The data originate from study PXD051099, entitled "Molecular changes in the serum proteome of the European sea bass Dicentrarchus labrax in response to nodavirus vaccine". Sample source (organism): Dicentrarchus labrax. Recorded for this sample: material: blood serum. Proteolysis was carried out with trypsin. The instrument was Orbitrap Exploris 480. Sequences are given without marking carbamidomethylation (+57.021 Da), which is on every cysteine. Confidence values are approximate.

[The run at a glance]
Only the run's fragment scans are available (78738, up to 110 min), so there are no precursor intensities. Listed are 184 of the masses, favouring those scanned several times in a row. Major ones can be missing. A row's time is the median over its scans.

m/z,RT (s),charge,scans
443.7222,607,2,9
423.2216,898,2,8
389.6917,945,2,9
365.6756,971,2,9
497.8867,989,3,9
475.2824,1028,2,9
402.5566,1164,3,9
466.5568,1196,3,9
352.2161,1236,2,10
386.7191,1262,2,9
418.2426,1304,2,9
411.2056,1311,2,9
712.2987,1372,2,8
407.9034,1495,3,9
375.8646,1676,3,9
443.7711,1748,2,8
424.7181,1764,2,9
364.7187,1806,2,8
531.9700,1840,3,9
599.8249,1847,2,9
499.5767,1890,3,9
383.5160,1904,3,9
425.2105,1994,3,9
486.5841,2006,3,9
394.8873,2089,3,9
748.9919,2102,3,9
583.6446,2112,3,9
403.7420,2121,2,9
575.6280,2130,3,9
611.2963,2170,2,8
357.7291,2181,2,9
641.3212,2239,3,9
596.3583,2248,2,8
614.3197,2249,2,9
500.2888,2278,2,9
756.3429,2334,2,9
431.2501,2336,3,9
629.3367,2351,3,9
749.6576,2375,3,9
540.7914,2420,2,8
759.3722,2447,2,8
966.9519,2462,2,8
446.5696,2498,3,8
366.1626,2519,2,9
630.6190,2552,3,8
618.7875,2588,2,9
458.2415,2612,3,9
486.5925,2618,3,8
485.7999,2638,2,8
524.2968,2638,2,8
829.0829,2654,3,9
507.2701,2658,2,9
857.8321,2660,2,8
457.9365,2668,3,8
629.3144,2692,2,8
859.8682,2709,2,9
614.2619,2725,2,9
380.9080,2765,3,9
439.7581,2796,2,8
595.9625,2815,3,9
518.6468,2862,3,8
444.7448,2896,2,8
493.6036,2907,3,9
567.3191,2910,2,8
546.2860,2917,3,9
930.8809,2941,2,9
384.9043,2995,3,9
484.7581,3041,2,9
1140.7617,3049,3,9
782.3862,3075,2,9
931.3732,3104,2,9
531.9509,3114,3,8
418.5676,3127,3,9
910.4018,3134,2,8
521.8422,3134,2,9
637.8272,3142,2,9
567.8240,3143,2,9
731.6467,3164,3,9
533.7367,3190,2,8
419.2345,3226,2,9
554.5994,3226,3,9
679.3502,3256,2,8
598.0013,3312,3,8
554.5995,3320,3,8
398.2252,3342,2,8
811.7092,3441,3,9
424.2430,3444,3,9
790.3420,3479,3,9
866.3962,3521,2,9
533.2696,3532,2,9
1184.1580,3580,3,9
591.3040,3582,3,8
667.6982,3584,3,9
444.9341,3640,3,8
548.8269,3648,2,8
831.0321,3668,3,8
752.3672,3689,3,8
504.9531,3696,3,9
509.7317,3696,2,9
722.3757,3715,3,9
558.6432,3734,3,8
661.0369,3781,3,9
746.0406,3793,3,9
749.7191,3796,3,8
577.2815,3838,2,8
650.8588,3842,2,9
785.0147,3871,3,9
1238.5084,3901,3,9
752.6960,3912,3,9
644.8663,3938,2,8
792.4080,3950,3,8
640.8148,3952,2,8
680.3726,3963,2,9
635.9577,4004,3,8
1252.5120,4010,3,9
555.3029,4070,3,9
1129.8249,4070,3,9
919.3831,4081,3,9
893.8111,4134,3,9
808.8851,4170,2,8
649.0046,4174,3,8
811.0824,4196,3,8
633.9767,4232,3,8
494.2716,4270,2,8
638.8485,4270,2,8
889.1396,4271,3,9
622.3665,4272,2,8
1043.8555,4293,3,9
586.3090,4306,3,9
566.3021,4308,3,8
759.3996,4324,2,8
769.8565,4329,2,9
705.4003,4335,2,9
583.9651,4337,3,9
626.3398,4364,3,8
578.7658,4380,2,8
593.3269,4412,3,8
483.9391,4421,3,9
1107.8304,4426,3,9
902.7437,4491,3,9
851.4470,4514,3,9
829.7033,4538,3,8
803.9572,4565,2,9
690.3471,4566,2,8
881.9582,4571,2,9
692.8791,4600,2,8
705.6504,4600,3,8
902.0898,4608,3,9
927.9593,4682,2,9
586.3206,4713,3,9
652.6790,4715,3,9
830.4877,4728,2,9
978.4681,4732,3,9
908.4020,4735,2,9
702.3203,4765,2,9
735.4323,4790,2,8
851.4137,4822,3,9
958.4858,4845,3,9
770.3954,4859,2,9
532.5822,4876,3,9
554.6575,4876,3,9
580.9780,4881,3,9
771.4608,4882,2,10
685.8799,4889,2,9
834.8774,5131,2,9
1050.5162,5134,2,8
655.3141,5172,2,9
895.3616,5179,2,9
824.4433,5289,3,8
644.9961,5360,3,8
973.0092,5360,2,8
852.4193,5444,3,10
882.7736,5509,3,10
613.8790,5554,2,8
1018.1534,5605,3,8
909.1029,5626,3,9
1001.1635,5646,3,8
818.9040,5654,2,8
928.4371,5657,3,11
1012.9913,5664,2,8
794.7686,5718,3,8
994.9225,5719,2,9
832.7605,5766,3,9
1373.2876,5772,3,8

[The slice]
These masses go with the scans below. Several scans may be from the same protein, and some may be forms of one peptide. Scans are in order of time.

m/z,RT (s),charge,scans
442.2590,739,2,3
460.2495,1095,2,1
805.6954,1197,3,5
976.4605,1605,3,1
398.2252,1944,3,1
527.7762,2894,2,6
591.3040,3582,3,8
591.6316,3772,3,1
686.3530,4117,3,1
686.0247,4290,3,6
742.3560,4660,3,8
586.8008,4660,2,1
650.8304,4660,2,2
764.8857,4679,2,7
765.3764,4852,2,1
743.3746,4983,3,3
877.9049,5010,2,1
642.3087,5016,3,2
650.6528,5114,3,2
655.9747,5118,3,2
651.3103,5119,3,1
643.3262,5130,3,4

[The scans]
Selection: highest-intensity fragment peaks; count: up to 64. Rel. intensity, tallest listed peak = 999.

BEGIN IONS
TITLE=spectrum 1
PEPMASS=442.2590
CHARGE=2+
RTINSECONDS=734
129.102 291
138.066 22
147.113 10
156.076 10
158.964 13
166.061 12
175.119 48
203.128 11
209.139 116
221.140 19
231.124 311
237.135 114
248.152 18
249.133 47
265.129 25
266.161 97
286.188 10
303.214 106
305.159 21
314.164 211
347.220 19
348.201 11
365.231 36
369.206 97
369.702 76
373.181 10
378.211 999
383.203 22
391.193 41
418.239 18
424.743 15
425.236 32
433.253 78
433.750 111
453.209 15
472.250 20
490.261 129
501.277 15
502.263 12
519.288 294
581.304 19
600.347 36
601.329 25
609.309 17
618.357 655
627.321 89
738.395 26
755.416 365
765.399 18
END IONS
Matched peaks:
  147.113 y1
  303.214 y2
  418.239 y3
  519.288 y4
  618.357 y5
  755.416 y6
  378.211 y6++
  266.161 b2
  365.231 b3
  581.304 b5
  369.206 b6++
  129.102 y1-H2O
  286.188 y2-NH3
  501.277 y4-H2O
  502.263 y4-NH3
  600.347 y5-H2O
  601.329 y5-NH3
  738.395 y6-NH3
  369.702 y6-NH3++
  248.152 b2-H2O
  249.133 b2-NH3
  347.220 b3-H2O
  348.201 b3-NH3
  433.253 precursor-H2O++
  433.750 precursor-NH3++
  209.139 int(HV-CO)
  237.135 int(HV)
  373.181 int(TDR)
  453.209 int(HVTD)
  472.250 int(VTDR)
Proposed peptide: KHVTDRK
Probability: 99%

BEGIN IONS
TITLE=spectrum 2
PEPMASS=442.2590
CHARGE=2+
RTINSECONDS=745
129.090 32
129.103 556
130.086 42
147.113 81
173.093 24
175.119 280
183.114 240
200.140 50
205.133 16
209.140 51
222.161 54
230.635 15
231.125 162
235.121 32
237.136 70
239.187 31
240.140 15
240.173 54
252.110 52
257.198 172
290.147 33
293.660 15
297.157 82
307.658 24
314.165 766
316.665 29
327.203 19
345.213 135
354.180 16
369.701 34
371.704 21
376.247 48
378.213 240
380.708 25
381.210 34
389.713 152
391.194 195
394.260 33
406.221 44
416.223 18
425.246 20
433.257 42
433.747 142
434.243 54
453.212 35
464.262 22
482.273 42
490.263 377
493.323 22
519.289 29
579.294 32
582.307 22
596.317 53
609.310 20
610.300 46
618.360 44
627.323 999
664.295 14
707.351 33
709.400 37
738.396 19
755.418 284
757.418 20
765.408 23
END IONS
Matched peaks:
  175.119 y1
  290.147 y2
  391.194 y3
  490.263 y4
  627.323 y5
  314.165 y5++
  755.418 y6
  378.213 y6++
  257.198 b2
  394.260 b3
  493.323 b4
  709.400 b6
  609.310 y5-H2O
  610.300 y5-NH3
  738.396 y6-NH3
  369.701 y6-NH3++
  239.187 b2-H2O
  240.173 b2-NH3
  376.247 b3-H2O
  433.257 precursor-H2O++
  433.747 precursor-NH3++
  209.140 int(HV-CO)
  237.136 int(HV)
  453.212 int(HVTD)
Proposed peptide: KKHVTDR
Probability: 99%

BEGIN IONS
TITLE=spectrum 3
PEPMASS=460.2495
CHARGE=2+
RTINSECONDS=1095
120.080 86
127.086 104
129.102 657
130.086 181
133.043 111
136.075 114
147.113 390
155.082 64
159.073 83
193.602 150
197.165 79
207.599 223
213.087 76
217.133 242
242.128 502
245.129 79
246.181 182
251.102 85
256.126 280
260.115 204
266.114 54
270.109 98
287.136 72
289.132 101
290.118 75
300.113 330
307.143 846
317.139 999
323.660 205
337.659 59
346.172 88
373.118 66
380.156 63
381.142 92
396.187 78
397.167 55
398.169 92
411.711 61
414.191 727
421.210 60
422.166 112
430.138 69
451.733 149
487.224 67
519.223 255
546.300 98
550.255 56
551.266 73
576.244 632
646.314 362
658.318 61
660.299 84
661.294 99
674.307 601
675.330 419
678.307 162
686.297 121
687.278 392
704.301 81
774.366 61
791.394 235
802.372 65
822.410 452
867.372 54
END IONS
Matched peaks: no ion series assigned
Proposed peptide: not identified

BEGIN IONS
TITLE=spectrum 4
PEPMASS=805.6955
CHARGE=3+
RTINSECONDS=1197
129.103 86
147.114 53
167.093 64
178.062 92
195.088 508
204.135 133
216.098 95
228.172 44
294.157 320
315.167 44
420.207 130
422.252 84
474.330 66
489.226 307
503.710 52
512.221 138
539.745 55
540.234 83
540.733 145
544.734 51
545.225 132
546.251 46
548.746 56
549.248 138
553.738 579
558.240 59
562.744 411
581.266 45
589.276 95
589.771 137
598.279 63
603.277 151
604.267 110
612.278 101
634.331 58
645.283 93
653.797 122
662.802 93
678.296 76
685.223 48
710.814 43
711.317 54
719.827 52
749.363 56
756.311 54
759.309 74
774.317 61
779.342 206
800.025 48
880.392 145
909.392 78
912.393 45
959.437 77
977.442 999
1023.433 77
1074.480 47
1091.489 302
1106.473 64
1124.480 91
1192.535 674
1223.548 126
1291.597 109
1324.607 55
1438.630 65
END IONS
Matched peaks:
  147.114 y1
  204.135 y2
  167.093 y3++
  420.207 y4
  549.248 y5
  678.296 y6
  779.342 y7
  880.392 y8
  977.442 y9
  489.226 y9++
  1091.489 y10
  546.251 y10++
  1192.535 y11
  1291.597 y12
  195.088 b2
  294.157 b3
  422.252 b4
  634.331 b6
  749.363 b7
  909.392 b8
  1023.433 b9
  512.221 b9++
  1124.480 b10
  562.744 b10++
  1223.548 b11
  612.278 b11++
  1324.607 b12
  662.802 b12++
  1438.630 b13
  719.827 b13++
  1106.473 b20++
  129.103 y1-H2O
  315.167 y3-H2O
  959.437 y9-H2O
  503.710 b9-NH3++
  553.738 b10-H2O++
  603.277 b11-H2O++
  653.797 b12-H2O++
  710.814 b13-H2O++
  711.317 b13-NH3++
  800.025 precursor-NH3+++
  216.098 int(NT)
  228.172 int(VK)
  558.240 int(PTTEE)
Proposed peptide: GHVKPDDCNTVTNPTTEESEGK
Probability: 99%

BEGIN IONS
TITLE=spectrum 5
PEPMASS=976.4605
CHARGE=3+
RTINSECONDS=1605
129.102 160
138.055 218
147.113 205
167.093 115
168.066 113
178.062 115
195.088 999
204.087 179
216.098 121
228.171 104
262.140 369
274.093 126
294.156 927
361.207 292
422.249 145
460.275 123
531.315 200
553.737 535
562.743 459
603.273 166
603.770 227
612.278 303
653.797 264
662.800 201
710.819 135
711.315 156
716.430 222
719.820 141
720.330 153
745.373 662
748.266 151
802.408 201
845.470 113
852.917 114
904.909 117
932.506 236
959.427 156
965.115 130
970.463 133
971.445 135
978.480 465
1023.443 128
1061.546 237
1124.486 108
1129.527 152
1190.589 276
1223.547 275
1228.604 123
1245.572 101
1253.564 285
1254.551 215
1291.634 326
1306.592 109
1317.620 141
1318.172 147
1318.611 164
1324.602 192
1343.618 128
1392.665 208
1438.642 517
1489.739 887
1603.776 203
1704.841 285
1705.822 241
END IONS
Against scan 4, this peptide measures about 512.30 Da heavier. Recurring here: scan 4's b10++, b11, b11++, b12, b12++, b13, b13++ and y1. Moved by the same mass: scan 4's y2 to 716.430 (y7 here), y4 to 932.506 (y9 here), y5 to 1061.546 (y10 here), y6 to 1190.589 (y11 here), y7 to 1291.634 (y12 here).
Matched peaks:
  147.113 y1
  262.140 y2
  361.207 y3
  460.275 y4
  531.315 y5
  716.430 y7
  845.470 y8
  932.506 y9
  1061.546 y10
  1190.589 y11
  1291.634 y12
  1392.665 y13
  1489.739 y14
  745.373 y14++
  1603.776 y15
  1704.841 y16
  852.917 y16++
  1253.564 y23++
  1317.620 y24++
  195.088 b2
  294.156 b3
  422.249 b4
  1023.443 b9
  1124.486 b10
  562.743 b10++
  1223.547 b11
  612.278 b11++
  1324.602 b12
  662.800 b12++
  1438.642 b13
  719.820 b13++
  129.102 y1-H2O
  553.737 b10-H2O++
  603.273 b11-H2O++
  603.770 b11-NH3++
  1306.592 b12-H2O
  653.797 b12-H2O++
  710.819 b13-H2O++
  711.315 b13-NH3++
  167.093 a2
  970.463 precursor-H2O+++
  216.098 int(NT)
  228.171 int(VK)
Proposed peptide: GHVKPDDCNTVTNPTTEESEGKAVVDK
Probability: 99%

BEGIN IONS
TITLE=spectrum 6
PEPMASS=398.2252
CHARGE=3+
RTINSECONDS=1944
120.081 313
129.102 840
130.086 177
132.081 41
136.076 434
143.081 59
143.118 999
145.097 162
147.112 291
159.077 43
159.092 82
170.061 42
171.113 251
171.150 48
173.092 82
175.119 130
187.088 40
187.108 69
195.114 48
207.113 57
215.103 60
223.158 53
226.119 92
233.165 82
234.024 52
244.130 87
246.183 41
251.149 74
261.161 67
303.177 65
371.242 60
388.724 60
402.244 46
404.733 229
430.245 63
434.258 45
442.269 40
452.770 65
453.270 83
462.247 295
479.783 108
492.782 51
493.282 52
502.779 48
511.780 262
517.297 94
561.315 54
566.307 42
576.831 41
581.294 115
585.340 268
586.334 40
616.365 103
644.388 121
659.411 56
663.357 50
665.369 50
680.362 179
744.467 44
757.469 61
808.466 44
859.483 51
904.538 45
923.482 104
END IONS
Matched peaks:
  147.112 y1
  246.183 y2
  434.258 y4
  581.294 y5
  680.362 y6
  808.466 y7
  404.733 y7++
  923.482 y8
  462.247 y8++
  511.780 y9++
  561.315 y10++
  171.113 b2
  129.102 y1-H2O
  130.086 y1-NH3
  517.297 y5-CH4SO
  616.365 y6-CH4SO
  859.483 y8-CH4SO
  430.245 y8-CH4SO++
  479.783 y9-CH4SO++
  502.779 y9-H2O++
  143.118 a2
Proposed peptide: AVVDKVM(ox)TSVK
Probability: 99%
Probable second peptide in the scan: TAIFINKVQR, 3+, precursor 397.24. Ions: b2 173.092, y1 175.119, y2 303.177, y3 402.244, y5 644.388, y6 757.469, y7 904.538

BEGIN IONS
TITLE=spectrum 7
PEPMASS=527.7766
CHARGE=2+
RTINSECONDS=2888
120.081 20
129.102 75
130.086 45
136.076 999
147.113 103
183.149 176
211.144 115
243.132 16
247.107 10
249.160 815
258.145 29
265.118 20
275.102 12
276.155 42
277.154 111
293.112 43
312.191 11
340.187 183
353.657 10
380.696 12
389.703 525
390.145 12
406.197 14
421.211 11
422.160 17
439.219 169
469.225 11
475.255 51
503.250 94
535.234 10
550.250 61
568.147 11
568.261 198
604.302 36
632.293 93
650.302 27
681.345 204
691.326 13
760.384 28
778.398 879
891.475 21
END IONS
Matched peaks:
  147.113 y1
  276.155 y2
  439.219 y3
  568.261 y4
  681.345 y5
  778.398 y6
  389.703 y6++
  891.475 y7
  277.154 b2
  129.102 y1-H2O
  130.086 y1-NH3
  258.145 y2-H2O
  421.211 y3-H2O
  550.250 y4-H2O
  760.384 y6-H2O
  380.696 y6-H2O++
  249.160 a2
  183.149 int(LP-CO)
  211.144 int(LP)
  243.132 int(LE)
  265.118 int(EY-CO)
  275.102 int(EY-H2O)
  293.112 int(EY)
  340.187 int(PLE)
  406.197 int(LEY)
  503.250 int(PLEY)
  632.293 int(PLEYE)
  136.076 imm. Y
Proposed peptide: YLPLEYEK
Probability: 99%

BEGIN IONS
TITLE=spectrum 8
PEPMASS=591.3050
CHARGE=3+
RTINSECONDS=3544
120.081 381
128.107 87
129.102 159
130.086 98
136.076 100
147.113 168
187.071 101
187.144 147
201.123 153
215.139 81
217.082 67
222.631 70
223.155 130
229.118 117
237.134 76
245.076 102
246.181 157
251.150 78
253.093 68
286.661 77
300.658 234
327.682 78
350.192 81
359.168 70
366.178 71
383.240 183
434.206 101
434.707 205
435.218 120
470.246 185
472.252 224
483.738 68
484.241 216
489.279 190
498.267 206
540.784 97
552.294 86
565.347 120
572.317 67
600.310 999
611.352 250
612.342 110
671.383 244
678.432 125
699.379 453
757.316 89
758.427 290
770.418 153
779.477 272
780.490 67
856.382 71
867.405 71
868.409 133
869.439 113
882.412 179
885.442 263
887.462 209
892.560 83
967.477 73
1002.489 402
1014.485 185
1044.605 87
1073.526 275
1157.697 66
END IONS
Matched peaks:
  147.113 y1
  246.181 y2
  383.240 y3
  498.267 y4
  611.352 y5
  758.427 y6
  887.462 y7
  1002.489 y8
  1073.526 y9
  359.168 b3
  472.252 b4
  600.310 b5
  300.658 b5++
  699.379 b6
  350.192 b6++
  770.418 b7
  885.442 b8
  1014.485 b9
  129.102 y1-H2O
  130.086 y1-NH3
  868.409 b8-NH3
  572.317 a5
  671.383 a6
  187.071 int(AD)
  201.123 int(DL-CO)
  217.082 int(DE-CO)
  229.118 int(DL)
  237.134 int(HV)
  245.076 int(DE)
  253.093 int(DH)
  366.178 int(LDH)
  120.081 imm. F
Proposed peptide: SRDLQVADEFLDHVK
Probability: 99%
Probable second peptide in the scan: HIGPFNTDITLVYRK, 3+, precursor 591.99. Ions: b2 251.150, b5 552.294, y4 565.347, y5 678.432, y6 779.477, b8 882.412, y7 892.560

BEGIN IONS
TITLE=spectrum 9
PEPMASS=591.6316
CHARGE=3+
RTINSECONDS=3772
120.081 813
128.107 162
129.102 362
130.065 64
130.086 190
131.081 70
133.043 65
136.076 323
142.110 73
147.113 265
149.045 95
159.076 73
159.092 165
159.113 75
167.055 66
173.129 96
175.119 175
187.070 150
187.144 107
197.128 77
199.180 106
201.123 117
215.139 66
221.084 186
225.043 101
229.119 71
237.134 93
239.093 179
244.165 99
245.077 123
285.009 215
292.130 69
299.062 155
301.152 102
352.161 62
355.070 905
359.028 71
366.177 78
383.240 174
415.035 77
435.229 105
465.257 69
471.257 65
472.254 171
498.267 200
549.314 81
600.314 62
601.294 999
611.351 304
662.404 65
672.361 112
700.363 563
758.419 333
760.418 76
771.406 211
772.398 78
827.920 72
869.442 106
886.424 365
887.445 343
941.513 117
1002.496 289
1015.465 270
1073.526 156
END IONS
Relative to scan 8, this peptide measures about 0.98 Da heavier. Shared peaks include scan 8's b4, y1, y3, y4, y5, y6, y8 and y9. Shifted by that mass, divided by the ion's charge: scan 8's b5 to 601.294, b5++ to 301.152, b6 to 700.363, b7 to 771.406, b8 to 886.424.
Matched peaks:
  147.113 y1
  383.240 y3
  498.267 y4
  611.351 y5
  758.419 y6
  1002.496 y8
  1073.526 y9
  472.254 b4
  601.294 b5
  301.152 b5++
  700.363 b6
  771.406 b7
  886.424 b8
  1015.465 b9
  129.102 y1-H2O
  130.086 y1-NH3
  869.442 y7-H2O
  435.229 y7-H2O++
  159.076 int(AD-CO)
  187.070 int(AD)
  201.123 int(DL-CO)
  229.119 int(DL)
  237.134 int(HV)
  245.077 int(DE)
  352.161 int(DHV)
  366.177 int(LDH)
  120.081 imm. F
Proposed peptide: SRDLQ(deam)VADEFLDHVK
Probability: 99%

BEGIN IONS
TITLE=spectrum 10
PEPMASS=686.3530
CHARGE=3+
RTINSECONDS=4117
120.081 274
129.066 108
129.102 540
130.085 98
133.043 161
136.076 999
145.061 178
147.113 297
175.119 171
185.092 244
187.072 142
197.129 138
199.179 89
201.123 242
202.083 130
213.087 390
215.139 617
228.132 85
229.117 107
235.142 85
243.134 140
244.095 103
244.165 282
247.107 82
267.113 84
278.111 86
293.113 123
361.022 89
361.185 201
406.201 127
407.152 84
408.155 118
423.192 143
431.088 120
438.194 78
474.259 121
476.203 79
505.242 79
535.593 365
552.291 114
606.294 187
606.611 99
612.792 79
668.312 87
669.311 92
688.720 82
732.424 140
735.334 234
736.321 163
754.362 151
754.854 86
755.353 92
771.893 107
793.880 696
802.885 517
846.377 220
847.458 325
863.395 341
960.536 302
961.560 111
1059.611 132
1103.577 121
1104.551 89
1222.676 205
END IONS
Matched peaks:
  147.113 y1
  732.424 y6
  847.458 y7
  960.536 y8
  1059.611 y9
  1222.676 y10
  145.061 b2
  202.083 b3
  736.321 b7
  129.102 y1-H2O
  130.085 y1-NH3
  244.095 int(GGE)
  136.076 imm. Y
Proposed peptide: SGGEYELVYVLN(deam)QDTIKK
Probability: 95%

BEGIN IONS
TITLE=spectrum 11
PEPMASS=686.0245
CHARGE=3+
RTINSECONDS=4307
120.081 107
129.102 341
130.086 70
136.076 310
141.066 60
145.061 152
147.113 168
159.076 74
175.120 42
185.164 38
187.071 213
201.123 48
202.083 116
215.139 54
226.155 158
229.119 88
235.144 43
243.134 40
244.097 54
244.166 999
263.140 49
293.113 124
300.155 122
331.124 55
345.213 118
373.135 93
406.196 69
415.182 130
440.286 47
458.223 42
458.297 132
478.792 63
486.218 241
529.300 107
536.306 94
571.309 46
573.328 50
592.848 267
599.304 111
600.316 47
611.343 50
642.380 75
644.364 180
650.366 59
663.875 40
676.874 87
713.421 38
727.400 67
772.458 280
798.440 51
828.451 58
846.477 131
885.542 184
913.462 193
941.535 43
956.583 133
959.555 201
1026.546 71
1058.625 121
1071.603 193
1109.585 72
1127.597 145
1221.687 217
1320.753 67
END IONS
Compared with scan 10, this peptide measures about 0.99 Da lighter. Recurring here: that scan's b2, b3 and y1. Shifted by that mass: scan 10's y7 to 846.477, y8 to 959.555, y9 to 1058.625, y10 to 1221.687.
Matched peaks:
  147.113 y1
  846.477 y7
  959.555 y8
  1058.625 y9
  1221.687 y10
  611.343 y10++
  1320.753 y11
  145.061 b2
  202.083 b3
  331.124 b4
  129.102 y1-H2O
  130.086 y1-NH3
  828.451 y7-H2O
  941.535 y8-H2O
  406.196 int(YEL)
  458.223 int(QDTI)
  136.076 imm. Y
Proposed peptide: SGGEYELVYVLNQDTIKK
Probability: 99%

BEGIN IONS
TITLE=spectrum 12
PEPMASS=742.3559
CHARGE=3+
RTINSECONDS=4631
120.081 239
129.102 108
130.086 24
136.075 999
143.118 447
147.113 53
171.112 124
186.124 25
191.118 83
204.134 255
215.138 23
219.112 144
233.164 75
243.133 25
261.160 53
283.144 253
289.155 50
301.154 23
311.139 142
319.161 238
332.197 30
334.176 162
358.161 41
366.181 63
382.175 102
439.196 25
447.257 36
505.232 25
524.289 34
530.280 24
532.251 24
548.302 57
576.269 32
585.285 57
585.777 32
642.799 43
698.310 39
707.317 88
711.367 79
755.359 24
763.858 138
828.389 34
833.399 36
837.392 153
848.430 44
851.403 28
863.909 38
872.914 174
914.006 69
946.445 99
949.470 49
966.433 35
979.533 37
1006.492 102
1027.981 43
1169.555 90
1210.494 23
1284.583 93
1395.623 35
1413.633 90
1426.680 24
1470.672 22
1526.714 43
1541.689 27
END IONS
Matched peaks:
  147.113 y1
  204.134 y2
  319.161 y3
  447.257 y4
  548.302 y5
  711.367 y6
  848.430 y7
  949.470 y8
  1006.492 y9
  1169.555 y10
  585.285 y10++
  1284.583 y11
  642.799 y11++
  1413.633 y12
  707.317 y12++
  1526.714 y13
  763.858 y13++
  837.392 y14++
  872.914 y15++
  946.445 y16++
  1027.981 y17++
  171.112 b2
  334.176 b3
  129.102 y1-H2O
  130.086 y1-NH3
  186.124 y2-H2O
  1395.623 y12-H2O
  698.310 y12-H2O++
  828.389 y14-H2O++
  863.909 y15-H2O++
  143.118 a2
  191.118 int(FA-CO)
  215.138 int(LE-CO)
  219.112 int(FA)
  233.164 int(FL-CO)
  243.133 int(LE)
  261.160 int(FL)
  283.144 int(YF-CO)
  311.139 int(YF)
  332.197 int(AFL)
  358.161 int(LED)
  366.181 int(FAF)
  382.175 int(YFA)
  505.232 int(FLED)
  120.081 imm. F
  136.075 imm. Y
Proposed peptide: GIYFAFLEDYGTHYTKN(deam)GK
Probability: 99%

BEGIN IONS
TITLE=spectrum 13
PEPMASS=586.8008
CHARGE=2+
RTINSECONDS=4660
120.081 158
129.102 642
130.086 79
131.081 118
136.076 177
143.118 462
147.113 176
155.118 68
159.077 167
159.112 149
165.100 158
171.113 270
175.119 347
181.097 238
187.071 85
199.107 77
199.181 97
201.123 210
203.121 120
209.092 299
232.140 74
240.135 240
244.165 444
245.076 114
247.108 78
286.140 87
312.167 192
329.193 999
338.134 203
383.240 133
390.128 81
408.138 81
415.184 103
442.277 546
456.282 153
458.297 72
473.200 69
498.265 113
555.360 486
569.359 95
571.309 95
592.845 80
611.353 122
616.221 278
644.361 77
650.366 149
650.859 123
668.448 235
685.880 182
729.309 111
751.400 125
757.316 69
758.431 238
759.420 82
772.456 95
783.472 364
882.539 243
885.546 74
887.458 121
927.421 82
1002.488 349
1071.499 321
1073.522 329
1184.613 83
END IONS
Compared with scan 8, this peptide measures about 599.31 Da lighter. Shared peaks include that scan's y1, y3, y4, y5, y7, y8 and y9. Shifted by that mass: that scan's b7 to 171.113 (b2 here), b8 to 286.140 (b3 here), b9 to 415.184 (b4 here).
Matched peaks:
  147.113 y1
  383.240 y3
  498.265 y4
  611.353 y5
  887.458 y7
  1002.488 y8
  1073.522 y9
  171.113 b2
  286.140 b3
  415.184 b4
  927.421 b8
  129.102 y1-H2O
  130.086 y1-NH3
  143.118 a2
  120.081 imm. F
Proposed peptide: VADEFLDHVK
Probability: 99%

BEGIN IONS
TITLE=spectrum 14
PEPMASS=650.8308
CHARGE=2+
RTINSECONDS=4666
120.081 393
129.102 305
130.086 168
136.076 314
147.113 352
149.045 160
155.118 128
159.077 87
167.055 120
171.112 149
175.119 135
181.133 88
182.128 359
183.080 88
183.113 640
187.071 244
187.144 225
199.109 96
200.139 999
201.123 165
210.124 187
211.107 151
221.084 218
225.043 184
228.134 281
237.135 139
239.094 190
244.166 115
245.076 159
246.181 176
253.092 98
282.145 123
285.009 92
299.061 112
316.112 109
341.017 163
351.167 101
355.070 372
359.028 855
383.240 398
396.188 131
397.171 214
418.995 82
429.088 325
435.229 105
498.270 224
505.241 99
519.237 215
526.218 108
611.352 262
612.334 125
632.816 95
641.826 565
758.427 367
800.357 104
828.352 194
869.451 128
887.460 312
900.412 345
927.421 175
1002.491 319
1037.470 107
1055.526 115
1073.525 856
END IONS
Relative to scan 13, the neutral mass is about 128.06 Da heavier. Shared peaks include that scan's y1, y3, y4, y5, y7, y8 and y9.
Matched peaks:
  147.113 y1
  246.181 y2
  383.240 y3
  498.270 y4
  611.352 y5
  758.427 y6
  887.460 y7
  1002.491 y8
  1073.525 y9
  228.134 b2
  129.102 y1-H2O
  130.086 y1-NH3
  869.451 y7-H2O
  435.229 y7-H2O++
  210.124 b2-H2O
  211.107 b2-NH3
  282.145 b3-NH3
  396.188 b4-H2O
  397.171 b4-NH3
  526.218 b5-NH3
  900.412 b8-H2O
  1037.470 b9-H2O
  519.237 b9-H2O++
  200.139 a2
  641.826 precursor-H2O++
  159.077 int(AD-CO)
  171.112 int(VA)
  187.071 int(AD)
  237.135 int(HV)
  245.076 int(DE)
  253.092 int(DH)
  316.112 int(ADE)
  120.081 imm. F
Proposed peptide: QVADEFLDHVK
Probability: 99%

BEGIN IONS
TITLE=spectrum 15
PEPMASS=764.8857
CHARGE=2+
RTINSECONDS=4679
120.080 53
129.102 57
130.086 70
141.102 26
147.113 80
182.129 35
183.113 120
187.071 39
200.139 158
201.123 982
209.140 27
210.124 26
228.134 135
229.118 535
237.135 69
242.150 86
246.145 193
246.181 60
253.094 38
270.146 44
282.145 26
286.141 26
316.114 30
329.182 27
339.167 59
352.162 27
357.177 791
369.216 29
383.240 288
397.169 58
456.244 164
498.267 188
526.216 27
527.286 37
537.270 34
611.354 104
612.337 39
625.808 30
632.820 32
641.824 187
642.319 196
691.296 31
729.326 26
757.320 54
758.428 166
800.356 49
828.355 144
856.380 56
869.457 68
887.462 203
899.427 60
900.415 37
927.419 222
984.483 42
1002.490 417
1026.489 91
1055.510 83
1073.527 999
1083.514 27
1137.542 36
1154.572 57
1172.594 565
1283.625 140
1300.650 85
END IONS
Against scan 14, this peptide measures about 228.11 Da heavier. Recurring here: scan 14's y1, y2, y3, y4, y5, y7, y8 and y9. Moved by the same mass: scan 14's b2 to 456.244 (b4 here).
Matched peaks:
  147.113 y1
  246.181 y2
  383.240 y3
  498.267 y4
  611.354 y5
  887.462 y7
  1002.490 y8
  1073.527 y9
  537.270 y9++
  1172.594 y10
  1300.650 y11
  229.118 b2
  357.177 b3
  456.244 b4
  527.286 b5
  129.102 y1-H2O
  130.086 y1-NH3
  869.457 y7-H2O
  984.483 y8-H2O
  1055.510 y9-H2O
  1283.625 y11-NH3
  641.824 y11-H2O++
  339.167 b3-H2O
  900.415 b8-H2O
  201.123 a2
  329.182 a3
  187.071 int(AD)
  200.139 int(QV-CO)
  209.140 int(HV-CO)
  228.134 int(QV)
  237.135 int(HV)
  242.150 int(LQ)
  253.094 int(DH)
  286.141 int(VAD)
  316.114 int(ADE)
  352.162 int(DHV)
  120.080 imm. F
Proposed peptide: DLQVADEFLDHVK
Probability: 99%

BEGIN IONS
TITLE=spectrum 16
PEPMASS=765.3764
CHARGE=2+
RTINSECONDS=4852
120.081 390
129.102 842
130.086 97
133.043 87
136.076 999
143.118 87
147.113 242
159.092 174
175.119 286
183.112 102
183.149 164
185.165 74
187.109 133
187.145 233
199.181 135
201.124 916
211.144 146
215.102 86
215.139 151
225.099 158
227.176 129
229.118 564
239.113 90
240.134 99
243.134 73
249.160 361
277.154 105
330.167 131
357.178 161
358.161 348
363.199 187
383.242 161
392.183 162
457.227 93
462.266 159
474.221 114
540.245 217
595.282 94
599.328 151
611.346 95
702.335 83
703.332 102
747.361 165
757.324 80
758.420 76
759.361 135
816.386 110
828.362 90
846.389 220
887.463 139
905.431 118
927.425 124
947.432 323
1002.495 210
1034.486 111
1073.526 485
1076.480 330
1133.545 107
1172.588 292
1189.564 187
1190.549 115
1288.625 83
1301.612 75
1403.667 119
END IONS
Against scan 15, this peptide measures about 0.98 Da heavier. Shared peaks include that scan's b2, y1, y3, y5, y7, y8, y9 and y10. Shifted by that mass: scan 15's b3 to 358.161, b4 to 457.227.
Matched peaks:
  147.113 y1
  383.242 y3
  611.346 y5
  758.420 y6
  887.463 y7
  1002.495 y8
  1073.526 y9
  1172.588 y10
  229.118 b2
  358.161 b3
  457.227 b4
  129.102 y1-H2O
  130.086 y1-NH3
  201.124 a2
  330.167 a3
  120.081 imm. F
Proposed peptide: DLQ(deam)VADEFLDHVK
Probability: 99%

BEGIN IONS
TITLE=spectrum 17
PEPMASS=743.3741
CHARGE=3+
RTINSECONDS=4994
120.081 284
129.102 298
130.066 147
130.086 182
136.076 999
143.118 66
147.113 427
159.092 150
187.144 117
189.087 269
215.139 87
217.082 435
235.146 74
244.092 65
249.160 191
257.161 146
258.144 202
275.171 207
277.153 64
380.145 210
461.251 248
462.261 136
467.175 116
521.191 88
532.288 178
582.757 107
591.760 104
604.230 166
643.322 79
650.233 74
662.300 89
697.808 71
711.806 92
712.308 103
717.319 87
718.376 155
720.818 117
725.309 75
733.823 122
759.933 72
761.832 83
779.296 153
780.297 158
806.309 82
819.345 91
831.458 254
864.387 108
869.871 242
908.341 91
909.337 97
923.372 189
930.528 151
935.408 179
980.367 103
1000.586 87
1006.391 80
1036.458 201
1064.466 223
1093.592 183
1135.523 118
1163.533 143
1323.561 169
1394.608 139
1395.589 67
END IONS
Matched peaks:
  147.113 y1
  718.376 y6
  831.458 y7
  930.528 y8
  1093.592 y9
  923.372 b9
  1036.458 b10
  1135.523 b11
  129.102 y1-H2O
  130.086 y1-NH3
  244.092 int(GGE)
  136.076 imm. Y
Proposed peptide: N(deam)GKSGGEYELVYVLNQDTIK
Probability: 85%

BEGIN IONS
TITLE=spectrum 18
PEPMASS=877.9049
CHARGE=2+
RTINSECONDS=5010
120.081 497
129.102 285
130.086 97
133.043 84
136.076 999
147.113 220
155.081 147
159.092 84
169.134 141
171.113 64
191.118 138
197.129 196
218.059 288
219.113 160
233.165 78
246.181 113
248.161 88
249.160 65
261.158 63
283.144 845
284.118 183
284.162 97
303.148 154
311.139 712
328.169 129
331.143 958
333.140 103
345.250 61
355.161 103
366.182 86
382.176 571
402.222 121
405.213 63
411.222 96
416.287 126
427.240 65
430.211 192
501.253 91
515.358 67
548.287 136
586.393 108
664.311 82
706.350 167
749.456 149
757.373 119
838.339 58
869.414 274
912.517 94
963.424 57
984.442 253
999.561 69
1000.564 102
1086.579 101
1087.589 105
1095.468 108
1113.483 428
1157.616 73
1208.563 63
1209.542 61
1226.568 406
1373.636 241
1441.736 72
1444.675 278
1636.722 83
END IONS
Matched peaks:
  147.113 y1
  248.161 y2
  411.222 y3
  548.287 y4
  706.350 y6
  869.414 y7
  984.442 y8
  1113.483 y9
  1226.568 y10
  1373.636 y11
  1444.675 y12
  311.139 b2
  382.176 b3
  129.102 y1-H2O
  130.086 y1-NH3
  1095.468 y9-H2O
  1208.563 y10-H2O
  1209.542 y10-NH3
  283.144 a2
  191.118 int(FA-CO)
  219.113 int(FA)
  233.165 int(FL-CO)
  261.158 int(FL)
  366.182 int(FAF)
  120.081 imm. F
  136.076 imm. Y
Proposed peptide: YFAFLEDYGTHYTK
Probability: 99%

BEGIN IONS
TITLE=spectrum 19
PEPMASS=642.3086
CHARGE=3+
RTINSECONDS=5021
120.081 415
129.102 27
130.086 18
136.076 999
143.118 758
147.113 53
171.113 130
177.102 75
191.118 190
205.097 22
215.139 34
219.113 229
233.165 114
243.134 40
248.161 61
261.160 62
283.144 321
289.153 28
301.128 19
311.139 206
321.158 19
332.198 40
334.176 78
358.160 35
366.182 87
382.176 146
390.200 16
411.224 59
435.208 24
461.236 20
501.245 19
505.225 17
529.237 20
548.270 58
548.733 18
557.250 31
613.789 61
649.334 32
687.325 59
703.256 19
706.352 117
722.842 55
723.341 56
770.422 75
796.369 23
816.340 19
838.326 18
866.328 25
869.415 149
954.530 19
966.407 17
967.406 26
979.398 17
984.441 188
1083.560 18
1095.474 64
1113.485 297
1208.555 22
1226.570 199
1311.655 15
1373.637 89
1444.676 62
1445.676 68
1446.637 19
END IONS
Relative to scan 18, the neutral mass is about 170.11 Da heavier. Shared peaks include that scan's y3, y6, y7, y8, y9, y10, y11 and y12.
Matched peaks:
  147.113 y1
  248.161 y2
  411.224 y3
  649.334 y5
  706.352 y6
  869.415 y7
  435.208 y7++
  984.441 y8
  1113.485 y9
  557.250 y9++
  1226.570 y10
  613.789 y10++
  1373.637 y11
  687.325 y11++
  1444.676 y12
  722.842 y12++
  796.369 y13++
  171.113 b2
  334.176 b3
  129.102 y1-H2O
  130.086 y1-NH3
  1095.474 y9-H2O
  548.733 y9-NH3++
  1208.555 y10-H2O
  143.118 a2
  191.118 int(FA-CO)
  215.139 int(LE-CO)
  219.113 int(FA)
  233.165 int(FL-CO)
  243.134 int(LE)
  261.160 int(FL)
  283.144 int(YF-CO)
  301.128 int(HY)
  311.139 int(YF)
  332.198 int(AFL)
  358.160 int(LED)
  366.182 int(FAF)
  382.176 int(YFA)
  390.200 int(FLE)
  120.081 imm. F
  136.076 imm. Y
  723.341 y12++ 13C
  1445.676 y12 13C
Proposed peptide: GIYFAFLEDYGTHYTK
Probability: 99%

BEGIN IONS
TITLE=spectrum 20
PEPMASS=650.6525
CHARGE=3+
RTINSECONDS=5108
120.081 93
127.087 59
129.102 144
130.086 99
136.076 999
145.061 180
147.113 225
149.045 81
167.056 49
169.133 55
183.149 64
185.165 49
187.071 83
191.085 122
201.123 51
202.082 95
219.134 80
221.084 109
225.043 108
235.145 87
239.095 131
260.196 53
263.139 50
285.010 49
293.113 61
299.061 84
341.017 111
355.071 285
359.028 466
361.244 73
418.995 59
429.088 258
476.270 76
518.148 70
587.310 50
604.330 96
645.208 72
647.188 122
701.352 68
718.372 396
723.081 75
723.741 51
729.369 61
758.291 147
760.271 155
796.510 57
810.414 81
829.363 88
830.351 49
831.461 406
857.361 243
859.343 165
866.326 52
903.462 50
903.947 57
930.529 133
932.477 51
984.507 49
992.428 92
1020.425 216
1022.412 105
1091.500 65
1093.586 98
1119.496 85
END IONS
Against scan 11, this peptide measures about 106.12 Da lighter. The peaks in common include scan 11's b2, b3 and y1.
Matched peaks:
  147.113 y1
  260.196 y2
  361.244 y3
  476.270 y4
  604.330 y5
  718.372 y6
  831.461 y7
  930.529 y8
  1093.586 y9
  810.414 y13++
  903.462 y15++
  145.061 b2
  202.082 b3
  645.208 b6
  758.291 b7
  857.361 b8
  1020.425 b9
  1119.496 b10
  129.102 y1-H2O
  130.086 y1-NH3
  587.310 y5-NH3
  701.352 y6-NH3
  829.363 a8
  992.428 a9
  1091.500 a10
  187.071 int(GE)
  235.145 int(VY-CO)
  263.139 int(VY)
  293.113 int(EY)
  136.076 imm. Y
Proposed peptide: SGGEYELVYVLNQDTIK and a sodium ion in place of a proton (+21.982 Da), position not fixed by the fragments
Probability: 90%

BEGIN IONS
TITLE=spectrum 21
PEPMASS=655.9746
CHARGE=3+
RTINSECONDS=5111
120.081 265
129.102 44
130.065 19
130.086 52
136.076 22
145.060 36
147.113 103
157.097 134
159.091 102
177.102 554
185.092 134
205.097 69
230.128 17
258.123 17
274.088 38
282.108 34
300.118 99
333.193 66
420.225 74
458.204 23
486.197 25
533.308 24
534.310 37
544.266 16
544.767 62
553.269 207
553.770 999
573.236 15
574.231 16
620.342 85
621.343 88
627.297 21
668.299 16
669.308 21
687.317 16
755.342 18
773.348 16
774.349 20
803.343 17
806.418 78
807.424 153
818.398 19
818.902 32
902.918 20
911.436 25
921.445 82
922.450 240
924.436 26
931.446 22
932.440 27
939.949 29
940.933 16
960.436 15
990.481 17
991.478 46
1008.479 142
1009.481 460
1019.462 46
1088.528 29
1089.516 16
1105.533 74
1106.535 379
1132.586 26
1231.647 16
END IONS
Matched peaks: no ion series assigned
Proposed peptide: no reliable match

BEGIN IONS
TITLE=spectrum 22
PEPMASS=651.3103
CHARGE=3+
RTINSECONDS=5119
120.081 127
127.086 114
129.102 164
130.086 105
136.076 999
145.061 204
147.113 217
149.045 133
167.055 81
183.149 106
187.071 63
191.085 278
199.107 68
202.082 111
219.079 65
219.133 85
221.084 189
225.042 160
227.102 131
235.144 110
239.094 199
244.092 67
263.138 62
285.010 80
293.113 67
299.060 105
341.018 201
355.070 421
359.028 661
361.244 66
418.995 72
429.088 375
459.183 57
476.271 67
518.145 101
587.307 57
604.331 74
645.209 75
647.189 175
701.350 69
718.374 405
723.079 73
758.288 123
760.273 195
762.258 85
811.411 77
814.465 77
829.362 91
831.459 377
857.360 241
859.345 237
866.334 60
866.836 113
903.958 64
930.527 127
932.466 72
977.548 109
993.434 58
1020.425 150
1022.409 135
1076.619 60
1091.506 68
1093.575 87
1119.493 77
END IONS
Against scan 20, the neutral mass is about 1.97 Da heavier. Recurring here: that scan's b3, y1, y3, y4, y5, y6, y7 and y8. Shifted by that mass, divided by the ion's charge: scan 20's b6 to 647.189, b7 to 760.273, b8 to 859.345, b9 to 1022.409, y13++ to 811.411.
Matched peaks:
  147.113 y1
  361.244 y3
  476.271 y4
  604.331 y5
  718.374 y6
  831.459 y7
  930.527 y8
  811.411 y13++
  145.061 b2
  202.082 b3
  647.189 b6
  760.273 b7
  859.345 b8
  1022.409 b9
  129.102 y1-H2O
  130.086 y1-NH3
  587.307 y5-NH3
  701.350 y6-NH3
  244.092 int(GGE)
  459.183 int(NQDT)
  136.076 imm. Y
Proposed peptide: SGGEYELVYVLNQDTIK + an aluminium ion in place of three protons (+23.958 Da) (site open)
Probability: 90%

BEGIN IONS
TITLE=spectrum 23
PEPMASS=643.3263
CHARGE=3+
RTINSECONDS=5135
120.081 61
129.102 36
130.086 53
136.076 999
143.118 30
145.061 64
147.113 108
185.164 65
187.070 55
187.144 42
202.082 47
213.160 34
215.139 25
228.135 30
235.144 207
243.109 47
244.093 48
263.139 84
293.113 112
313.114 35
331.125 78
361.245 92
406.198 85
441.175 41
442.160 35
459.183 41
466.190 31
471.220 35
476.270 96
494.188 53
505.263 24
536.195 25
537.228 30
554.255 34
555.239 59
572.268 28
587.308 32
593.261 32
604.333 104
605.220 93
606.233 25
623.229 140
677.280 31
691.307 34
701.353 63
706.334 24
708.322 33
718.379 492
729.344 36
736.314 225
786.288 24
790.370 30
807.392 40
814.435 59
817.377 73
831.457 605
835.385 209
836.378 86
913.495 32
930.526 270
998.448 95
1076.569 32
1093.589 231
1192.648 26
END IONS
Relative to scan 20, this peptide measures about 21.98 Da lighter. Recurring here: that scan's y1, y3, y4, y5, y6, y7, y8 and y9. Moved by the same mass: scan 20's b6 to 623.229, b7 to 736.314, b8 to 835.385, b9 to 998.448.
Matched peaks:
  147.113 y1
  361.245 y3
  476.270 y4
  604.333 y5
  718.379 y6
  831.457 y7
  930.526 y8
  1093.589 y9
  1192.648 y10
  145.061 b2
  202.082 b3
  331.125 b4
  494.188 b5
  623.229 b6
  736.314 b7
  835.385 b8
  998.448 b9
  129.102 y1-H2O
  130.086 y1-NH3
  587.308 y5-NH3
  701.353 y6-NH3
  814.435 y7-NH3
  913.495 y8-NH3
  1076.569 y9-NH3
  313.114 b4-H2O
  605.220 b6-H2O
  817.377 b8-H2O
  466.190 a5
  708.322 a7
  807.392 a8
  185.164 int(LV-CO)
  187.070 int(GE)
  187.144 int(TI-CO)
  213.160 int(LV)
  215.139 int(TI)
  228.135 int(LN)
  235.144 int(VY-CO)
  243.109 int(NQ)
  244.093 int(QD)
  263.139 int(VY)
  293.113 int(EY)
  406.198 int(YEL)
  459.183 int(NQDT)
  471.220 int(LNQD)
  505.263 int(YELV)
  136.076 imm. Y
Proposed peptide: SGGEYELVYVLNQDTIK
Probability: 99%

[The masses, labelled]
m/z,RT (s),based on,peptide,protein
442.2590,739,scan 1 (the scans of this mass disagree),KHVTDRK,Complement component C9 (A0A8C4F532)
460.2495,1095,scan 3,unassigned,-
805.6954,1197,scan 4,GHVKPDDCNTVTNPTTEESEGK,Complement component C9 (A0A8C4F532)
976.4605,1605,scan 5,GHVKPDDCNTVTNPTTEESEGKAVVDK,Complement component C9 (A0A8C4F532)
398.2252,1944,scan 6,AVVDKVM(ox)TSVK,Complement component C9 (A0A8C4F532)
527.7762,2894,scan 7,YLPLEYEK,Complement component C9 (A0A8C4F532)
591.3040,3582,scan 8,SRDLQVADEFLDHVK,Complement component C9 (A0A8C4F532)
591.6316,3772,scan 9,SRDLQ(deam)VADEFLDHVK,Complement component C9 (A0A8C4F532)
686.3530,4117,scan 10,SGGEYELVYVLN(deam)QDTIKK,Complement component C9 (A0A8C4F532)
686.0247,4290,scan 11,SGGEYELVYVLNQDTIKK,Complement component C9 (A0A8C4F532)
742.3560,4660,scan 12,GIYFAFLEDYGTHYTKN(deam)GK,Complement component C9 (A0A8C4F532)
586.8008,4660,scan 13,VADEFLDHVK,Complement component C9 (A0A8C4F532)
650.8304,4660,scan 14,QVADEFLDHVK,Complement component C9 (A0A8C4F532)
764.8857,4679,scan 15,DLQVADEFLDHVK,Complement component C9 (A0A8C4F532)
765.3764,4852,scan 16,DLQ(deam)VADEFLDHVK,Complement component C9 (A0A8C4F532)
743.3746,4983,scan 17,N(deam)GKSGGEYELVYVLNQDTIK,Complement component C9 (A0A8C4F532)
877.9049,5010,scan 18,YFAFLEDYGTHYTK,Complement component C9 (A0A8C4F532)
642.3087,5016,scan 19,GIYFAFLEDYGTHYTK,Complement component C9 (A0A8C4F532)
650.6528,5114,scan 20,"SGGEYELVYVLNQDTIK and a sodium ion in place of a proton (+21.982 Da), position not fixed by the fragments",Complement component C9 (A0A8C4F532)
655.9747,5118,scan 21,unassigned,-
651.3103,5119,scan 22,"SGGEYELVYVLNQDTIK plus an aluminium ion in place of three protons (+23.958 Da), site not determined",Complement component C9 (A0A8C4F532)
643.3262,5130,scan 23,SGGEYELVYVLNQDTIK,Complement component C9 (A0A8C4F532)

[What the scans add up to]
- Scans 1, 2, 4, 5, 6, 7, 8, 9, 10, 11, 12, 13, 14, 15, 16, 17, 18, 19, 20, 22 and 23: 16 peptides of Complement component C9 (A0A8C4F532). These scans cover residues 362-428 and 450-482 of its 654 residues.